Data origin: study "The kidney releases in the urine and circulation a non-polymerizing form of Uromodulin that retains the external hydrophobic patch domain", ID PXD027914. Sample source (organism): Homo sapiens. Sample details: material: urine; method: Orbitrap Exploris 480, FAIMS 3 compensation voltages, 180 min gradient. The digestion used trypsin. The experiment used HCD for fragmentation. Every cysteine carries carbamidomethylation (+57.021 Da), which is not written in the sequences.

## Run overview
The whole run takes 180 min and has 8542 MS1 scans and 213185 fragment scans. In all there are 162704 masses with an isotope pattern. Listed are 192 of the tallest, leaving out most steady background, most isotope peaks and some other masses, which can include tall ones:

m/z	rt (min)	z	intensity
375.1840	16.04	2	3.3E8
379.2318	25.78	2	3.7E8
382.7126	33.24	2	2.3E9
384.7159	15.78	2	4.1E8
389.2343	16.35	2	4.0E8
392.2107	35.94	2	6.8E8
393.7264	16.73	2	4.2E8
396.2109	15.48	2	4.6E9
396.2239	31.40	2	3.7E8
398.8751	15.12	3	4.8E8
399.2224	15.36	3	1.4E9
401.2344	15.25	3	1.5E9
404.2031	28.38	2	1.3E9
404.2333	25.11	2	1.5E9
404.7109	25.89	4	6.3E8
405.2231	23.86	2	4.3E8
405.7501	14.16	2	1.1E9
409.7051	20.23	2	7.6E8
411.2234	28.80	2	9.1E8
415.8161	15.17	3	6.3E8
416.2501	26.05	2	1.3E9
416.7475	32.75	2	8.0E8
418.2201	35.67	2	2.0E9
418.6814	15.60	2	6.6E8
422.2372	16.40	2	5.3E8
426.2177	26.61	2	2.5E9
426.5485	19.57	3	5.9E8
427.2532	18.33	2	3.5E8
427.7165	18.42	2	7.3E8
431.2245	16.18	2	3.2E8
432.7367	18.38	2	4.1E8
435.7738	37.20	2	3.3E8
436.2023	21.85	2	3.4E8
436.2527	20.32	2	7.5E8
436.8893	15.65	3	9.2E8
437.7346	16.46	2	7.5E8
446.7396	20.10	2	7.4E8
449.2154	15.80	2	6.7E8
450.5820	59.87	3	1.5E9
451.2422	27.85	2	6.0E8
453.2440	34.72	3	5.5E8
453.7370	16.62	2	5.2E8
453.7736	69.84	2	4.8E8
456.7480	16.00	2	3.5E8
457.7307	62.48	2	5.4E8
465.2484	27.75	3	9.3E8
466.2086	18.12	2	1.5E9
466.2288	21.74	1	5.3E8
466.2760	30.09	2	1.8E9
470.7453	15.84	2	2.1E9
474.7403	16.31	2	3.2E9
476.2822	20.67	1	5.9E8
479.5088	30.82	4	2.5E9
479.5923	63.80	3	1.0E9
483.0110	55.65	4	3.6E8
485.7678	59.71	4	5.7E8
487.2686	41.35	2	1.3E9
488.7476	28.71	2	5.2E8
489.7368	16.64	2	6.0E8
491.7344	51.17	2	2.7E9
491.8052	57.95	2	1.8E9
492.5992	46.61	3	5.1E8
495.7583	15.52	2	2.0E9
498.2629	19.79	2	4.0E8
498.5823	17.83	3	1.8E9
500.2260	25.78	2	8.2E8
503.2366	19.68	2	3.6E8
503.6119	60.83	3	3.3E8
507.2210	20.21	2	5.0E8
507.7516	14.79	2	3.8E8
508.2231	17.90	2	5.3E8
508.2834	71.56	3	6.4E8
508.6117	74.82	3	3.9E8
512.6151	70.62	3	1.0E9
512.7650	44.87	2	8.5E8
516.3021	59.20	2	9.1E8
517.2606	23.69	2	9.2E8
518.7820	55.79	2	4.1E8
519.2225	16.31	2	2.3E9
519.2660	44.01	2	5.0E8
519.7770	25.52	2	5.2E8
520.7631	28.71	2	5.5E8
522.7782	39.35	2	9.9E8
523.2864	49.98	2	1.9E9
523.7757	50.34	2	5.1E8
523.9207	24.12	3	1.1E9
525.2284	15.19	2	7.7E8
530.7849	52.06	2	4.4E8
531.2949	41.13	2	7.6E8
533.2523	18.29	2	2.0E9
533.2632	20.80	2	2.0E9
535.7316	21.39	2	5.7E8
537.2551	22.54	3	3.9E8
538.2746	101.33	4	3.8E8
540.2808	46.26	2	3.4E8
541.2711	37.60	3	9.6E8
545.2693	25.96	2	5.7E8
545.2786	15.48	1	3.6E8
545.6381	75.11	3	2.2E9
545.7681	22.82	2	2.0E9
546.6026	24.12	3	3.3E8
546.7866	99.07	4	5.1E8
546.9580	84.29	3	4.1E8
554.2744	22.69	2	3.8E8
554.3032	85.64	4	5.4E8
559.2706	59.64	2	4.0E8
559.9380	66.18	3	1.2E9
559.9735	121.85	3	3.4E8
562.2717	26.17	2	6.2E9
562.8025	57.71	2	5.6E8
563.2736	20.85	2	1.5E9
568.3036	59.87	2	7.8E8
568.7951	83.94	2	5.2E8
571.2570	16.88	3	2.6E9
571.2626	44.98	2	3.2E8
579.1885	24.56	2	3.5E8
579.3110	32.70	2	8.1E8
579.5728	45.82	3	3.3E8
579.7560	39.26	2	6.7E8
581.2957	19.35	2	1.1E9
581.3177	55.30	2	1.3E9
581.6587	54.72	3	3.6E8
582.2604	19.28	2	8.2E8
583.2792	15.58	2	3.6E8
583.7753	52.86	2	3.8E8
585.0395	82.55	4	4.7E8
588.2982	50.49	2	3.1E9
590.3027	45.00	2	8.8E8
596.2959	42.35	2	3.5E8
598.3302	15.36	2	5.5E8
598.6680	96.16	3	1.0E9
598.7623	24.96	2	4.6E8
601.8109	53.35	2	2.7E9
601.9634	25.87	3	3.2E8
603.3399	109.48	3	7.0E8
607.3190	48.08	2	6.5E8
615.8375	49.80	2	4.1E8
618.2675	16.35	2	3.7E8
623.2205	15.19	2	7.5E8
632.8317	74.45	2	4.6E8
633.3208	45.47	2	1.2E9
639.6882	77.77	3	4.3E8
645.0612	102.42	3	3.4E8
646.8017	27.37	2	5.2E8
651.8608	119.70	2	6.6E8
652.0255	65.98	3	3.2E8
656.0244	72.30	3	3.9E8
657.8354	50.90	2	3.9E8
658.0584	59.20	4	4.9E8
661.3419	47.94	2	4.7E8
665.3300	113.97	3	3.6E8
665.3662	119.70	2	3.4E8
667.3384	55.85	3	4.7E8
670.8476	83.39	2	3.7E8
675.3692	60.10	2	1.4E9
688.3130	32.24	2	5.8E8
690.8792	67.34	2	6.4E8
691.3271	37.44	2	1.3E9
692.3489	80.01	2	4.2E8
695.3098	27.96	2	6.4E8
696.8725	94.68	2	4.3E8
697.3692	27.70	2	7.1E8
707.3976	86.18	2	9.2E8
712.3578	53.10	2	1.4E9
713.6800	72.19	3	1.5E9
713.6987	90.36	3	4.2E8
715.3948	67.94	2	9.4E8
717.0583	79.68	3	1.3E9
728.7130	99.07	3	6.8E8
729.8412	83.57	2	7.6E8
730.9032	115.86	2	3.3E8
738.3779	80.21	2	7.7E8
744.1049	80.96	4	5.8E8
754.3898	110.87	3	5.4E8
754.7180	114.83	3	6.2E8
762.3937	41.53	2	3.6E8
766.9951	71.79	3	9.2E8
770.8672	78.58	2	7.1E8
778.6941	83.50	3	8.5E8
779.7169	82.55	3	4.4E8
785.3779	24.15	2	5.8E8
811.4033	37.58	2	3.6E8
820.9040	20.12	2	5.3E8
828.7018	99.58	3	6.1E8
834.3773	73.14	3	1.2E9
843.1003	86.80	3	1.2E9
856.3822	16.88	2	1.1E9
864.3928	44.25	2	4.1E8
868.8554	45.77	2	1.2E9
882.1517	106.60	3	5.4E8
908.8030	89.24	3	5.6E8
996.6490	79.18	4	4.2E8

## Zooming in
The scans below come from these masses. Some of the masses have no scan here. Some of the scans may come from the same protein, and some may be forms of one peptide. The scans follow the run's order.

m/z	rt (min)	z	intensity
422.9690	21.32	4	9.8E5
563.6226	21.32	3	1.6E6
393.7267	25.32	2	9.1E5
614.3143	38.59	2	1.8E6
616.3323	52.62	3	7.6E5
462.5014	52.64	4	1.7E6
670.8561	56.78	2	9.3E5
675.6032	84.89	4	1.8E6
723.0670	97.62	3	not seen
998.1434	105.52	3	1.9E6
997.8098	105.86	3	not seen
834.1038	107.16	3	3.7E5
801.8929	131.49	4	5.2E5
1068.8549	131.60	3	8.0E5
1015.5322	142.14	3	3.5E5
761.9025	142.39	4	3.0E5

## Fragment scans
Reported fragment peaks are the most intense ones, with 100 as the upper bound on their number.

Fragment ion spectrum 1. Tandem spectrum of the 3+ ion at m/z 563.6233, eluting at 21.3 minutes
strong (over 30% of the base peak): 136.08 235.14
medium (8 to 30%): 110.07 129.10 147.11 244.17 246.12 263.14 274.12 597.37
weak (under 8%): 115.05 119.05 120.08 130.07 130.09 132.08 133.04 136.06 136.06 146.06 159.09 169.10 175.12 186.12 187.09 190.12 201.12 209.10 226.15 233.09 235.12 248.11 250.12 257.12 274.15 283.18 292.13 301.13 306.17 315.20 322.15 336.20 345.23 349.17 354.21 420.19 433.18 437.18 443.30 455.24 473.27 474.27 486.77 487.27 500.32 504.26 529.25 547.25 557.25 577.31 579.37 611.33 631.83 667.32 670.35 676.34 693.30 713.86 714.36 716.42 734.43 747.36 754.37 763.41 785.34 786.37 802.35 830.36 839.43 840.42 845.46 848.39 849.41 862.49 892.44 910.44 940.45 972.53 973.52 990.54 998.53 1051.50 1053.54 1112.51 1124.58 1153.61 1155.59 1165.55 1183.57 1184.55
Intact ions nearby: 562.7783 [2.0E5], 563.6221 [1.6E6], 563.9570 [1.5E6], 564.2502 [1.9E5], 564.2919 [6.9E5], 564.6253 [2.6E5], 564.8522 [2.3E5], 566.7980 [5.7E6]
Peak identities: 110.07 (H immonium); 129.10 (y1-H2O); 130.09 (y1-NH3); 136.08 (Y immonium); 147.11 (y1); 159.09 (W immonium); 169.10 (internal-AP); 186.12 (internal-GK); 226.15 (y2-H2O); 235.12 (internal-HP); 235.14 (a2); 244.17 (y2); 246.12 (internal-SW-CO); 257.12 (internal-QQ); 263.14 (b2); 274.12 (internal-SW); 283.18 (internal-PGK); 292.13 (internal-YQ); 315.20 (y3); 354.21 (internal-PGKA); 420.19 (internal-YQQ); 437.18 (internal-SWY); 443.30 (y4); 487.27 (y9-NH3(2+)); 500.32 (y5); 557.25 (internal-YQQH); 577.31 (y10(2+)); 597.37 (y6); 670.35 (y11(2+)); 713.86 (y12(2+)); 714.36 (y12(2+) 13C); 734.43 (y7); 763.41 (y13(2+)); 845.46 (y8-NH3); 862.49 (y8); 973.52 (y9-NH3); 990.54 (y9); 1153.61 (y10)
Sequence: YVSWYQQHPGKAPK (confident)

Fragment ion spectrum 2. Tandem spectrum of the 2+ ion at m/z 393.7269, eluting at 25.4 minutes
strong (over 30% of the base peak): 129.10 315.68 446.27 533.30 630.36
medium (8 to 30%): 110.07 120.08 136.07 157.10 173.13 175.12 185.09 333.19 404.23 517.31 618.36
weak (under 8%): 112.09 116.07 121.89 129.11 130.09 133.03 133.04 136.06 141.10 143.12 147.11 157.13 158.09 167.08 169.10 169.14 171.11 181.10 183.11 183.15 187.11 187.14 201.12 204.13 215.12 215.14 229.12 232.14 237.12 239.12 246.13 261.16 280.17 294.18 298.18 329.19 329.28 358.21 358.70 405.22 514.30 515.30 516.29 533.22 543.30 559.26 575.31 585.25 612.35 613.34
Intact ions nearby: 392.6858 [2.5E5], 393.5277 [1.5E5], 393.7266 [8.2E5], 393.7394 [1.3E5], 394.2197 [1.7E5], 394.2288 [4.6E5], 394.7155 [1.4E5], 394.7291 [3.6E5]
Peak identities: 112.09 (R-NH3 immonium); 129.10 (a2); 129.11 (R immonium); 157.10 (b2); 158.09 (y1-NH3); 167.08 (internal-PS-H2O); 173.13 (internal-SL-CO); 175.12 (y1); 183.11 (internal-SL-H2O); 185.09 (internal-PS); 187.14 (internal-LT-CO); 201.12 (internal-SL); 215.12 (y2-NH3); 215.14 (internal-LT); 232.14 (y2); 280.17 (internal-PSL-H2O); 298.18 (internal-PSL); 315.68 (y6(2+)); 333.19 (y3); 446.27 (y4); 515.30 (y5-H2O); 533.30 (y5); 612.35 (y6-H2O); 630.36 (y6)
Sequence: GVPSLTGR (confident)

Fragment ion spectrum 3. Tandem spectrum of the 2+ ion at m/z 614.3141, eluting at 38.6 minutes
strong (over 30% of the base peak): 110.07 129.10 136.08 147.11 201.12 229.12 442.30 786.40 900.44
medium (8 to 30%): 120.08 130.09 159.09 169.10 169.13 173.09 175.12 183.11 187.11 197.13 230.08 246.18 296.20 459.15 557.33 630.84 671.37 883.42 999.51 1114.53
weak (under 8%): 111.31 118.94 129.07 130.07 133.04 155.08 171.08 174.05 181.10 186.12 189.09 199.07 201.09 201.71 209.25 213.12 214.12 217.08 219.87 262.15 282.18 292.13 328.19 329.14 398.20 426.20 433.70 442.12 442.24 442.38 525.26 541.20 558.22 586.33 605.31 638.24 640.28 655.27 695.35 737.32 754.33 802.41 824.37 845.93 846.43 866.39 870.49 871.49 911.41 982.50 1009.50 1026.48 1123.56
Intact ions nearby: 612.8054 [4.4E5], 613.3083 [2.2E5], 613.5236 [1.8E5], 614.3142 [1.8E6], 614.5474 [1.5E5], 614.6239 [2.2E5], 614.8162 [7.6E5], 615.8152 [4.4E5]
Peak identities: 129.10 (y1-H2O); 130.09 (y1-NH3); 147.11 (y1); 169.13 (internal-PV-CO); 186.12 (internal-VN-CO); 197.13 (internal-PV); 201.12 (a2); 214.12 (internal-VN); 229.12 (b2); 230.08 (internal-ND); 246.18 (y2); 296.20 (internal-PVV); 328.19 (b3); 329.14 (internal-DVN); 426.20 (internal-NDPV); 442.30 (y4); 459.15 (internal-NDND); 557.33 (y5); 605.31 (parent-H2O(2+)); 671.37 (y6); 786.40 (y7); 883.42 (y8-NH3); 900.44 (y8); 999.51 (y9); 1114.53 (y10)
Sequence: LDVNDNDPVVK (confident)

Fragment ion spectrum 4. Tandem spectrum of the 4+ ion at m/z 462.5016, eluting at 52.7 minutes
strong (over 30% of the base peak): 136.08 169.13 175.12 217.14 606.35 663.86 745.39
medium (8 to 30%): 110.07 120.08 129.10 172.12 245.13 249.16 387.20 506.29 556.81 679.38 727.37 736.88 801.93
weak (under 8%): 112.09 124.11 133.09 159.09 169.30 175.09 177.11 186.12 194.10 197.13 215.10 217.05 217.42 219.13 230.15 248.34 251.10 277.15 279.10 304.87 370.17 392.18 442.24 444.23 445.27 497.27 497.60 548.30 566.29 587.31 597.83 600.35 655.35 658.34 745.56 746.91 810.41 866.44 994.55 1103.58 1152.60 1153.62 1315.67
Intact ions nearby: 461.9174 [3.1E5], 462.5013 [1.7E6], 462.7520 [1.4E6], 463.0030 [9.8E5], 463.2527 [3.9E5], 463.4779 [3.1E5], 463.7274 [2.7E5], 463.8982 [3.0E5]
Peak identities: 112.09 (R-NH3 immonium); 136.08 (Y immonium); 169.13 (internal-VP-CO); 175.12 (y1); 194.10 (y3(2+)); 197.13 (internal-VP); 217.14 (a2); 245.13 (b2); 249.16 (internal-IY-CO); 277.15 (internal-IY); 370.17 (y3-NH3); 387.20 (y3); 392.18 (internal-YEV); 442.24 (y8(2+)); 497.27 (y13(3+)); 506.29 (y9(2+)); 655.35 (y12-NH3(2+)); 663.86 (y12(2+)); 727.37 (y7); 736.88 (y13-NH3(2+)); 745.39 (y13(2+)); 801.93 (y14(2+)); 866.44 (y8-NH3); 994.55 (y9-NH3)
Sequence: LMIYEVSKRPSGVPDR (confident)

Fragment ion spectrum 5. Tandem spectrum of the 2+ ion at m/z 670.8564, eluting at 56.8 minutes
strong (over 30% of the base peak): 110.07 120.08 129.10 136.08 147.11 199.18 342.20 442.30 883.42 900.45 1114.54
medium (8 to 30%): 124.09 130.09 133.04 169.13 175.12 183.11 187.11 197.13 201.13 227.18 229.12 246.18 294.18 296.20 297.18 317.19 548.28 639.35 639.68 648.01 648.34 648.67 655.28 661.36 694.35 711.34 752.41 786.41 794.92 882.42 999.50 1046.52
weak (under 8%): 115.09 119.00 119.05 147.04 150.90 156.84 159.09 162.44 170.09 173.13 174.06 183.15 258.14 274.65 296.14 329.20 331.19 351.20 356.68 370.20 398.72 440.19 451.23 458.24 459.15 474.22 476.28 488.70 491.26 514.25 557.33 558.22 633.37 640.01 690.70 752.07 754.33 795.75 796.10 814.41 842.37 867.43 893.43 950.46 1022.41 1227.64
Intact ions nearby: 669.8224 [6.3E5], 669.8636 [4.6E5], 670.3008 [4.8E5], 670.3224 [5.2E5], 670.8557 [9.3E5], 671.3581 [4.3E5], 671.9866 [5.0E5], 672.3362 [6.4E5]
Against scan 3, the neutral mass is about 113.08 Da heavier. Shared peaks include that scan's y1, y2, y4, y5, y7, y8, y9 and y10. Shifted by that mass: that scan's b2 to 342.20 (b3 here).
Peak identities: 129.10 (y1-H2O); 130.09 (y1-NH3); 147.11 (y1); 199.18 (a2); 227.18 (b2); 246.18 (y2); 296.20 (internal-PVV); 342.20 (b3); 442.30 (y4); 459.15 (internal-NDND); 491.26 (y9-H2O(2+)); 557.33 (y5); 786.41 (y7); 883.42 (y8-NH3); 900.45 (y8); 999.50 (y9); 1114.54 (y10); 1227.64 (y11)
Sequence: LLDVNDNDPVVK (confident)

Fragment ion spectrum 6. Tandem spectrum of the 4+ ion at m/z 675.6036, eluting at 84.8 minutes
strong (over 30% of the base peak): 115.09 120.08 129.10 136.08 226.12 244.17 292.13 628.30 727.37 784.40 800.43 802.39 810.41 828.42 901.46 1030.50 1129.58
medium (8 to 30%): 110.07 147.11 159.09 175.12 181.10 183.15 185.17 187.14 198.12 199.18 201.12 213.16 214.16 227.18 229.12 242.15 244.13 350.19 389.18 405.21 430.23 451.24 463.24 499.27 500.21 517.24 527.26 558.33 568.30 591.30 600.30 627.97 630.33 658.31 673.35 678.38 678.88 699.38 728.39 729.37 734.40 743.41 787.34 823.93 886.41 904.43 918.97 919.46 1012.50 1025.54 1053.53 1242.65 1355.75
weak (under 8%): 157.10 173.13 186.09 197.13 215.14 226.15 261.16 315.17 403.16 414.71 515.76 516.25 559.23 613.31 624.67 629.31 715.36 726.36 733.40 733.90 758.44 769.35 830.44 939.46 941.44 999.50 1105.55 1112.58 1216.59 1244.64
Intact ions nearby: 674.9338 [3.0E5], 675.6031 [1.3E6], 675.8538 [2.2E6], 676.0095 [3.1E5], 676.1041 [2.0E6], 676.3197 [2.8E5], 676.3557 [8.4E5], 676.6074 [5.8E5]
Peak identities: 129.10 (y1-H2O); 136.08 (Y immonium); 147.11 (y1); 173.13 (internal-VT-CO); 185.17 (internal-LV-CO); 198.12 (internal-PQ-CO); 199.18 (internal-LL-CO); 201.12 (internal-VT); 213.16 (internal-LV); 214.16 (internal-QL-CO); 226.12 (internal-PQ); 227.18 (internal-LL); 229.12 (internal-LD); 242.15 (internal-QL); 244.17 (y2); 292.13 (internal-QY); 315.17 (internal-KGE); 389.18 (internal-PQY); 405.21 (internal-YQL); 414.71 (b8(2+)); 430.23 (y4); 451.24 (y8(2+)); 463.24 (b9(2+)); 499.27 (b5); 515.76 (y9(2+)); 516.25 (y9(2+) 13C); 517.24 (internal-PQYQ); 527.26 (b10(2+)); 558.33 (y5); 624.67 (y16(3+)); 628.30 (b6); 630.33 (internal-PQYQL); 673.35 (y6); 678.38 (y12(2+)); 678.88 (y12(2+) 13C); 699.38 (a7); 727.37 (b7); 729.37 (b13(2+)); 733.40 (y13-H2O(2+)); 733.90 (y13-NH3(2+)); 734.40 (y19(3+)); 743.41 (internal-PQYQLL); 784.40 (y7-H2O); 800.43 (a8); 802.39 (y7); 810.41 (b8-H2O); 823.93 (y14(2+)); 828.42 (b8); 901.46 (y8); 1012.50 (y9-H2O); 1025.54 (a10); 1030.50 (y9); 1053.53 (b10); 1129.58 (y10); 1216.59 (b11); 1242.65 (y11); 1355.75 (y12)
Sequence: GGLDREVTPQYQLLVEVEDKGEPK (confident)

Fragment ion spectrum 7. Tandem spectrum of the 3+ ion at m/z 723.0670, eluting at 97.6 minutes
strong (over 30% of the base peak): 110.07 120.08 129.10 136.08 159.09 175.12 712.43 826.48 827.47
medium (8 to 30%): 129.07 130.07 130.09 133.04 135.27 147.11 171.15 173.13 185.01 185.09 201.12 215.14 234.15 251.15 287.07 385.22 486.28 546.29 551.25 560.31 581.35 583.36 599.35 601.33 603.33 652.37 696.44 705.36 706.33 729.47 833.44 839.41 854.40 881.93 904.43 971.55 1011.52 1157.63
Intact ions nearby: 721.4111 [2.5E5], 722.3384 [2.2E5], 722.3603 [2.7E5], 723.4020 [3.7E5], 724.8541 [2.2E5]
Peak identities: 110.07 (H immonium); 120.08 (F immonium); 129.07 (internal-GA); 129.10 (y1-H2O); 130.09 (y1-NH3); 147.11 (y1); 185.09 (internal-PS); 215.14 (y4-NH3(2+)); 234.15 (y2); 251.15 (internal-LH); 385.22 (b3); 486.28 (y9(2+)); 581.35 (b5-H2O); 583.36 (y5); 599.35 (b5); 696.44 (y6); 712.43 (b6); 826.48 (b7); 971.55 (y9); 1157.63 (y11)
Sequence: RLDITLNPSGEGAFLHLVSK (confident)

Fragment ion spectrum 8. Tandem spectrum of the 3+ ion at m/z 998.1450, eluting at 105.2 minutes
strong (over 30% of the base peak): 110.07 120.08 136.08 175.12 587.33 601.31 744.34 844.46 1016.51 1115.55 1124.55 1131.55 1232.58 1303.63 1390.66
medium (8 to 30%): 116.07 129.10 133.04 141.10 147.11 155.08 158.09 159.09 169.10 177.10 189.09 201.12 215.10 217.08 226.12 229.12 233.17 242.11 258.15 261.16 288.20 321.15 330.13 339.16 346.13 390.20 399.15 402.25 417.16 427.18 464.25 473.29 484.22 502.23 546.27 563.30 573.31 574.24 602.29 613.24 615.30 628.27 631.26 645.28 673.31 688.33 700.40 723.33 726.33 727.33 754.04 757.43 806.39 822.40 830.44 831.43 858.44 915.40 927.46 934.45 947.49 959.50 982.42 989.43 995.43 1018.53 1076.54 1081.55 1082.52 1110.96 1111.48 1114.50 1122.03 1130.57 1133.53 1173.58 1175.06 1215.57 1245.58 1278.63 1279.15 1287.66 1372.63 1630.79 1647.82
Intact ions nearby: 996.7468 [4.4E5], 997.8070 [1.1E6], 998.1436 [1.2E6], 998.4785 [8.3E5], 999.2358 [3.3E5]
Peak identities: 136.08 (Y immonium); 141.10 (internal-AP-CO); 155.08 (internal-PG); 158.09 (y1-NH3); 169.10 (internal-AP); 175.12 (y1); 189.09 (internal-SE-CO); 201.12 (internal-LS); 215.10 (b2); 217.08 (internal-SE); 229.12 (internal-N[+0.9840]L); 242.11 (internal-PGS); 258.15 (internal-SGI); 288.20 (y2); 330.13 (internal-EEA); 346.13 (internal-SEE); 402.25 (y3); 417.16 (internal-SEEA); 427.18 (internal-EEAP); 473.29 (y4); 502.23 (internal-PPGSY); 587.33 (y5); 601.31 (internal-PPGSYV); 673.31 (b6); 700.40 (y6); 726.33 (b7-H2O); 727.33 (b7-H2O 13C); 744.34 (b7); 757.43 (y7); 844.46 (y8); 959.50 (y9); 1016.51 (y10); 1082.52 (b11); 1114.50 (y11-NH3); 1115.55 (y23-H2O(2+)); 1124.55 (y23(2+)); 1131.55 (y11); 1215.57 (y12-NH3); 1232.58 (y12); 1245.58 (b12); 1303.63 (y13); 1372.63 (y14-H2O); 1390.66 (y14); 1630.79 (y17-NH3); 1647.82 (y17)
Sequence: VN[+0.9840]LSEEAPPGSYVSGISATDGDSGLNANLR via the M+1 peak (probable)

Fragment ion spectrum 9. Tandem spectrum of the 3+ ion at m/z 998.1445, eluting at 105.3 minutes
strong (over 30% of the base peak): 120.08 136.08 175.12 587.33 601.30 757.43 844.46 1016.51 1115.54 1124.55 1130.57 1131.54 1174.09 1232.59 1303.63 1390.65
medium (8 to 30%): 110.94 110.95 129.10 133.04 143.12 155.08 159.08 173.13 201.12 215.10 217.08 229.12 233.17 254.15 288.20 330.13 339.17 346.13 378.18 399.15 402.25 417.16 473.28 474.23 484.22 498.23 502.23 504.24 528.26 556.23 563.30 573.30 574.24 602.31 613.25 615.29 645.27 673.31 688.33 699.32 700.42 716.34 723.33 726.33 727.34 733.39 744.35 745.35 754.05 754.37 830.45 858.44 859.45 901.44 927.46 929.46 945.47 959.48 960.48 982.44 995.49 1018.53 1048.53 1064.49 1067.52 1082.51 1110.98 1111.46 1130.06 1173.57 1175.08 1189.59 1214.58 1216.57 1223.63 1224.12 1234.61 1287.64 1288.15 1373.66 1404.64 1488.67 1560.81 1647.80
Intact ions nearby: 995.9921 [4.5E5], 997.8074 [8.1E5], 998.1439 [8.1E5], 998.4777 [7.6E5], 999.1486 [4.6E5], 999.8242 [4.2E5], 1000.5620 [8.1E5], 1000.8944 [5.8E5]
Peak identities: 136.08 (Y immonium); 155.08 (internal-PG); 159.08 (internal-SA); 173.13 (internal-LS-CO); 175.12 (y1); 201.12 (internal-LS); 215.10 (b2); 217.08 (internal-SE); 229.12 (internal-N[+0.9840]L); 288.20 (y2); 330.13 (internal-EEA); 339.17 (internal-PPGS); 346.13 (internal-SEE); 402.25 (y3); 417.16 (internal-SEEA); 473.28 (y4); 502.23 (internal-PPGSY); 504.24 (internal-PGSYV); 587.33 (y5); 601.30 (internal-PPGSYV); 673.31 (b6); 700.42 (y6); 726.33 (b7-H2O); 744.35 (b7); 745.35 (b7 13C); 757.43 (y7); 844.46 (y8); 959.48 (y9); 1016.51 (y10); 1064.49 (b11-H2O); 1067.52 (y22-NH3(2+)); 1082.51 (b11); 1115.54 (y23-H2O(2+)); 1124.55 (y23(2+)); 1131.54 (y11); 1214.58 (y12-H2O); 1232.59 (y12); 1303.63 (y13); 1373.66 (y14-NH3); 1390.65 (y14); 1488.67 (b15); 1647.80 (y17)
Sequence: VN[+0.9840]LSEEAPPGSYVSGISATDGDSGLNANLR via the M+1 peak (probable)

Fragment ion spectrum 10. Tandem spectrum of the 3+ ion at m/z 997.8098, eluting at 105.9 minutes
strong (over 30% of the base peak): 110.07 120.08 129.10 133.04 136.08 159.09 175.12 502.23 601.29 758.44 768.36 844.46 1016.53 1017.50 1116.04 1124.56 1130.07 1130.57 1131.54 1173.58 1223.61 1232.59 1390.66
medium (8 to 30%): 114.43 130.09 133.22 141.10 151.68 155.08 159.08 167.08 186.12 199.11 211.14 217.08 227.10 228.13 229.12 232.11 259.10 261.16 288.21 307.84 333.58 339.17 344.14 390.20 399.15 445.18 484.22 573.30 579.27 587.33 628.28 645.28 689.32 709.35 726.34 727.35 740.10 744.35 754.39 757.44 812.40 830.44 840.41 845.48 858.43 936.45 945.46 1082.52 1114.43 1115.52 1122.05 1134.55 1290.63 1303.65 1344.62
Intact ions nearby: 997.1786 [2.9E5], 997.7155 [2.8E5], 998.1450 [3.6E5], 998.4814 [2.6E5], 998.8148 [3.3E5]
Peak identities: 136.08 (Y immonium); 175.12 (y1); 288.21 (y2); 502.23 (internal-PPGSY); 587.33 (y5); 726.34 (b7-H2O); 744.35 (b7); 757.44 (y7); 844.46 (y8); 1016.53 (y10); 1082.52 (b11); 1116.04 (y23-NH3(2+)); 1124.56 (y23(2+)); 1131.54 (y11); 1232.59 (y12); 1303.65 (y13); 1344.62 (b13); 1390.66 (y14)
Sequence: VN[+0.9840]LSEEAPPGSYVSGISATDGDSGLNANLR (probable)

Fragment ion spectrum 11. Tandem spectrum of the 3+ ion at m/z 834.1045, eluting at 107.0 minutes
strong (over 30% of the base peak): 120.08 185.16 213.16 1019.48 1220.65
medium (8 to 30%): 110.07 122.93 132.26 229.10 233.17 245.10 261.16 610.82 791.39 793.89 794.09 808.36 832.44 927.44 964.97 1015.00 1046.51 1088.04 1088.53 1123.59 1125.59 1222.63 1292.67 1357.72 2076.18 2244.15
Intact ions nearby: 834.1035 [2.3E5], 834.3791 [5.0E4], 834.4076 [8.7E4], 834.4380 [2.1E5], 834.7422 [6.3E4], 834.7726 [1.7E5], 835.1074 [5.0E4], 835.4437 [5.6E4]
Peak identities: 110.07 (H immonium); 120.08 (F immonium); 185.16 (a2); 213.16 (b2); 233.17 (internal-IF-CO); 261.16 (internal-IF); 610.82 (y10(2+)); 793.89 (y13(2+)); 964.97 (y16(2+)); 1088.04 (y18(2+)); 1123.59 (y9); 1125.59 (b10-H2O); 1220.65 (y10); 1357.72 (y11)
Sequence: LVIFVNDINDHPPVFSQQVYR (probable)

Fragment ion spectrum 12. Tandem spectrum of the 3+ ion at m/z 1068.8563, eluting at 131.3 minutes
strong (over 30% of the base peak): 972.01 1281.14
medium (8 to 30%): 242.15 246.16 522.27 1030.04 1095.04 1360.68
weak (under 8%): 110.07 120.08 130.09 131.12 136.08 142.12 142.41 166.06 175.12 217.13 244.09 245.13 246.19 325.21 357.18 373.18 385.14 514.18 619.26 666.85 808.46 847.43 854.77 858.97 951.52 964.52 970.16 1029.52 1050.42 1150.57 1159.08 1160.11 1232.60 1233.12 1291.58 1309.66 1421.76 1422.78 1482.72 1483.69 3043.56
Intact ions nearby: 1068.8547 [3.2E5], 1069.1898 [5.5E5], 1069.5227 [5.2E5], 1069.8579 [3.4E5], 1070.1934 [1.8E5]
Peak identities: 120.08 (F immonium); 175.12 (y1); 217.13 (internal-PF-CO); 242.15 (b2); 244.09 (internal-QD); 245.13 (internal-PF); 246.16 (y2); 357.18 (b3); 373.18 (internal-PFQ); 522.27 (y4); 619.26 (internal-PFQMD); 666.85 (y11(2+)); 847.43 (y7); 858.97 (y15(2+)); 972.01 (y17(2+)); 1029.52 (y18(2+)); 1095.04 (y19(2+)); 1150.57 (y20-NH3(2+)); 1159.08 (y20(2+)); 1232.60 (y21(2+)); 1281.14 (y22(2+))
Sequence: LQDEGTPFQMDPETGLITVREPLDFEAR (confident)

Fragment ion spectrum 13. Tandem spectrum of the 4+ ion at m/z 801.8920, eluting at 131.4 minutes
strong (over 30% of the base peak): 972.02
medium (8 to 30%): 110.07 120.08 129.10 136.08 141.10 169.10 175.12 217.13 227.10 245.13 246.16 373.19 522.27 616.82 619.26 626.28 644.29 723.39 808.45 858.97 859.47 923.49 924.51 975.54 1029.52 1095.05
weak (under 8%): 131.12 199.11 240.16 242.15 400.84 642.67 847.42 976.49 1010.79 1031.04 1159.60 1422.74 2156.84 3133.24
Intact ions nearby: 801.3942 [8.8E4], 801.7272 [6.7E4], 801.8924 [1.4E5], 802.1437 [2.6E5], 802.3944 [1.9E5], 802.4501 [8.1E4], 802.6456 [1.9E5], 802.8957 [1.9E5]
Same neutral mass as scan 12, in a different charge state and at about the same time. The peaks in common include that scan's b2, y1, y2, y4, y15(2+), y17(2+), y18(2+) and y19(2+).
Peak identities: 120.08 (F immonium); 175.12 (y1); 199.11 (internal-TP); 217.13 (internal-PF-CO); 227.10 (internal-PE); 242.15 (b2); 245.13 (internal-PF); 246.16 (y2); 373.19 (internal-PFQ); 522.27 (y4); 619.26 (internal-PFQMD); 626.28 (b6-H2O); 644.29 (b6); 723.39 (y12(2+)); 808.45 (y14(2+)); 858.97 (y15(2+)); 859.47 (y15(2+) 13C); 923.49 (y16(2+)); 972.02 (y17(2+)); 976.49 (y8); 1029.52 (y18(2+)); 1095.05 (y19(2+))
Sequence: LQDEGTPFQMDPETGLITVREPLDFEAR (confident)

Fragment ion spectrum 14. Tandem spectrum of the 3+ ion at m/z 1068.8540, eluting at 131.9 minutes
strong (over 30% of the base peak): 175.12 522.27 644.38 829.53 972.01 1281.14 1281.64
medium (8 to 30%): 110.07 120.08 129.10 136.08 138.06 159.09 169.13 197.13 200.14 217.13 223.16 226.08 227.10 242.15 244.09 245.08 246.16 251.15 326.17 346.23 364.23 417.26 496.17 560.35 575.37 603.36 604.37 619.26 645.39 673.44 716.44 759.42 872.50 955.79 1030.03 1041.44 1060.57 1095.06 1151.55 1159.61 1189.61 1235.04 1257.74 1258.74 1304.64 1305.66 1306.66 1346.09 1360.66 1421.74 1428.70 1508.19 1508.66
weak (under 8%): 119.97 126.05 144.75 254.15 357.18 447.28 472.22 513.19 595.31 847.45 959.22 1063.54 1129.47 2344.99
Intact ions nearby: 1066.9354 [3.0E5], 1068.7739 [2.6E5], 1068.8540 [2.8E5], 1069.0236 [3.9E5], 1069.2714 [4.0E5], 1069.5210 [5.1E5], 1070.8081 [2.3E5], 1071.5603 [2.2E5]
The same neutral mass as scan 13, at another charge. Shared peaks include scan 13's b2, y1, y2, y4, y17(2+) and y19(2+).
Peak identities: 120.08 (F immonium); 175.12 (y1); 242.15 (b2); 246.16 (y2); 326.17 (internal-PLD); 357.18 (b3); 522.27 (y4); 619.26 (internal-PFQMD); 847.45 (y7); 972.01 (y17(2+)); 1095.06 (y19(2+)); 1281.14 (y22(2+)); 1281.64 (y22(2+) 13C)
Sequence: LQDEGTPFQMDPETGLITVREPLDFEAR (probable)

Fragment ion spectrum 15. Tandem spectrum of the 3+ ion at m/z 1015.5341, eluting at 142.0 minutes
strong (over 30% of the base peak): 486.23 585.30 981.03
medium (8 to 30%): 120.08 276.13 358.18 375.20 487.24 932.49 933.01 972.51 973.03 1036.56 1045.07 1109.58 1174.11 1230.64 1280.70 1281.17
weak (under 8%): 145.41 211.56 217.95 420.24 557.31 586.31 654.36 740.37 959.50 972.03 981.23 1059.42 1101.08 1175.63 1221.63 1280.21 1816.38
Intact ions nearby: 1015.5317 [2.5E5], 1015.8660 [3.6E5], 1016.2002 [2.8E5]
Peak identities: 120.08 (F immonium); 276.13 (internal-FQ); 358.18 (b3); 375.20 (internal-VFQ); 486.23 (b4); 557.31 (a5); 585.30 (b5); 740.37 (y6); 972.03 (y18-H2O(2+)); 972.51 (y18-NH3(2+)); 981.03 (y18(2+)); 1101.08 (y20-NH3(2+)); 1109.58 (y20(2+)); 1174.11 (y21(2+)); 1221.63 (y10-NH3); 1230.64 (y22(2+))
Sequence: [-17.0265]-QVFQVLEEQPPGTLVGTIQTRPGFTYR (probable)

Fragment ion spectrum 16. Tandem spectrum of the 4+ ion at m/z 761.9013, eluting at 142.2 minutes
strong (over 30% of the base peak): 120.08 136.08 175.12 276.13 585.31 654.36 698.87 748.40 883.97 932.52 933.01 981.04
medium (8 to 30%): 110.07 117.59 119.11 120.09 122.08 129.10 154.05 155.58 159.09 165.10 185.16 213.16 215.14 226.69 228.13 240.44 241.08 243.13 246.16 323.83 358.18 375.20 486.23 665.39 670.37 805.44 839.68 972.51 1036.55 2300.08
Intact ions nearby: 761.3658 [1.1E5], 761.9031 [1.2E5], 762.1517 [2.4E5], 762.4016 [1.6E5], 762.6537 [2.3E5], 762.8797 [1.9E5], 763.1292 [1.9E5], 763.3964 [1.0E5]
The same neutral mass as scan 15, at another charge and at about the same time. The peaks in common include scan 15's b3, b4, b5 and y18(2+).
Peak identities: 120.08 (F immonium); 136.08 (Y immonium); 175.12 (y1); 185.16 (internal-VL-CO); 213.16 (internal-VL); 215.14 (internal-TL); 228.13 (internal-QV); 243.13 (internal-LE); 276.13 (internal-FQ); 358.18 (b3); 375.20 (internal-VFQ); 486.23 (b4); 585.31 (b5); 654.36 (y18(3+)); 670.37 (y11(2+)); 698.87 (y12(2+)); 748.40 (y13(2+)); 883.97 (y16(2+)); 932.52 (y17(2+)); 972.51 (y18-NH3(2+)); 981.04 (y18(2+)); 1036.55 (y19-NH3(2+))
Sequence: [-17.0265]-QVFQVLEEQPPGTLVGTIQTRPGFTYR (probable)

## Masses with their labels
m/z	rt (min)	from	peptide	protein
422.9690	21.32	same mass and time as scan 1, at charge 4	YVSWYQQHPGKAPK	IGLV2-8 (or a close relative)
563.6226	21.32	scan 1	YVSWYQQHPGKAPK	IGLV2-8 (or a close relative)
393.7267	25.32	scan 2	GVPSLTGR	FAT4
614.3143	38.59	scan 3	LDVNDNDPVVK	FAT4
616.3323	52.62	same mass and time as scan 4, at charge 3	LMIYEVSKRPSGVPDR	IGLV2-8
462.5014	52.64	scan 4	LMIYEVSKRPSGVPDR	IGLV2-8
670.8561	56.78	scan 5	LLDVNDNDPVVK	FAT4
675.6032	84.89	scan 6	GGLDREVTPQYQLLVEVEDKGEPK	FAT4
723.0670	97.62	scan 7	RLDITLNPSGEGAFLHLVSK	FAT4
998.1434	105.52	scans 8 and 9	VN[+0.9840]LSEEAPPGSYVSGISATDGDSGLNANLR via the M+1 peak	FAT4
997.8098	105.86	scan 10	VN[+0.9840]LSEEAPPGSYVSGISATDGDSGLNANLR	FAT4
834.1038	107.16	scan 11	LVIFVNDINDHPPVFSQQVYR	FAT4
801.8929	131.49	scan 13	LQDEGTPFQMDPETGLITVREPLDFEAR	FAT4
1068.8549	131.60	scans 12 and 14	LQDEGTPFQMDPETGLITVREPLDFEAR	FAT4
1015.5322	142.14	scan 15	[-17.0265]-QVFQVLEEQPPGTLVGTIQTRPGFTYR	FAT4
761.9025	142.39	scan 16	[-17.0265]-QVFQVLEEQPPGTLVGTIQTRPGFTYR	FAT4

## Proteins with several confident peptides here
- Scans 1 and 4: 2 peptides of Immunoglobulin lambda variable 2-8 (IGLV2-8, P01709). These scans cover residues 53-82 of its 118 residues. 1 of the peptides could also come from a close relative.
- Scans 2, 3, 5, 6, 7, 8, 9, 10, 11, 12, 13, 14, 15 and 16: 9 peptides of Protocadherin Fat 4 (FAT4, Q6V0I7). These scans cover residues 47-73, 186-229, 289-316, 329-336, 343-354 and 461-511 of its 4981 residues.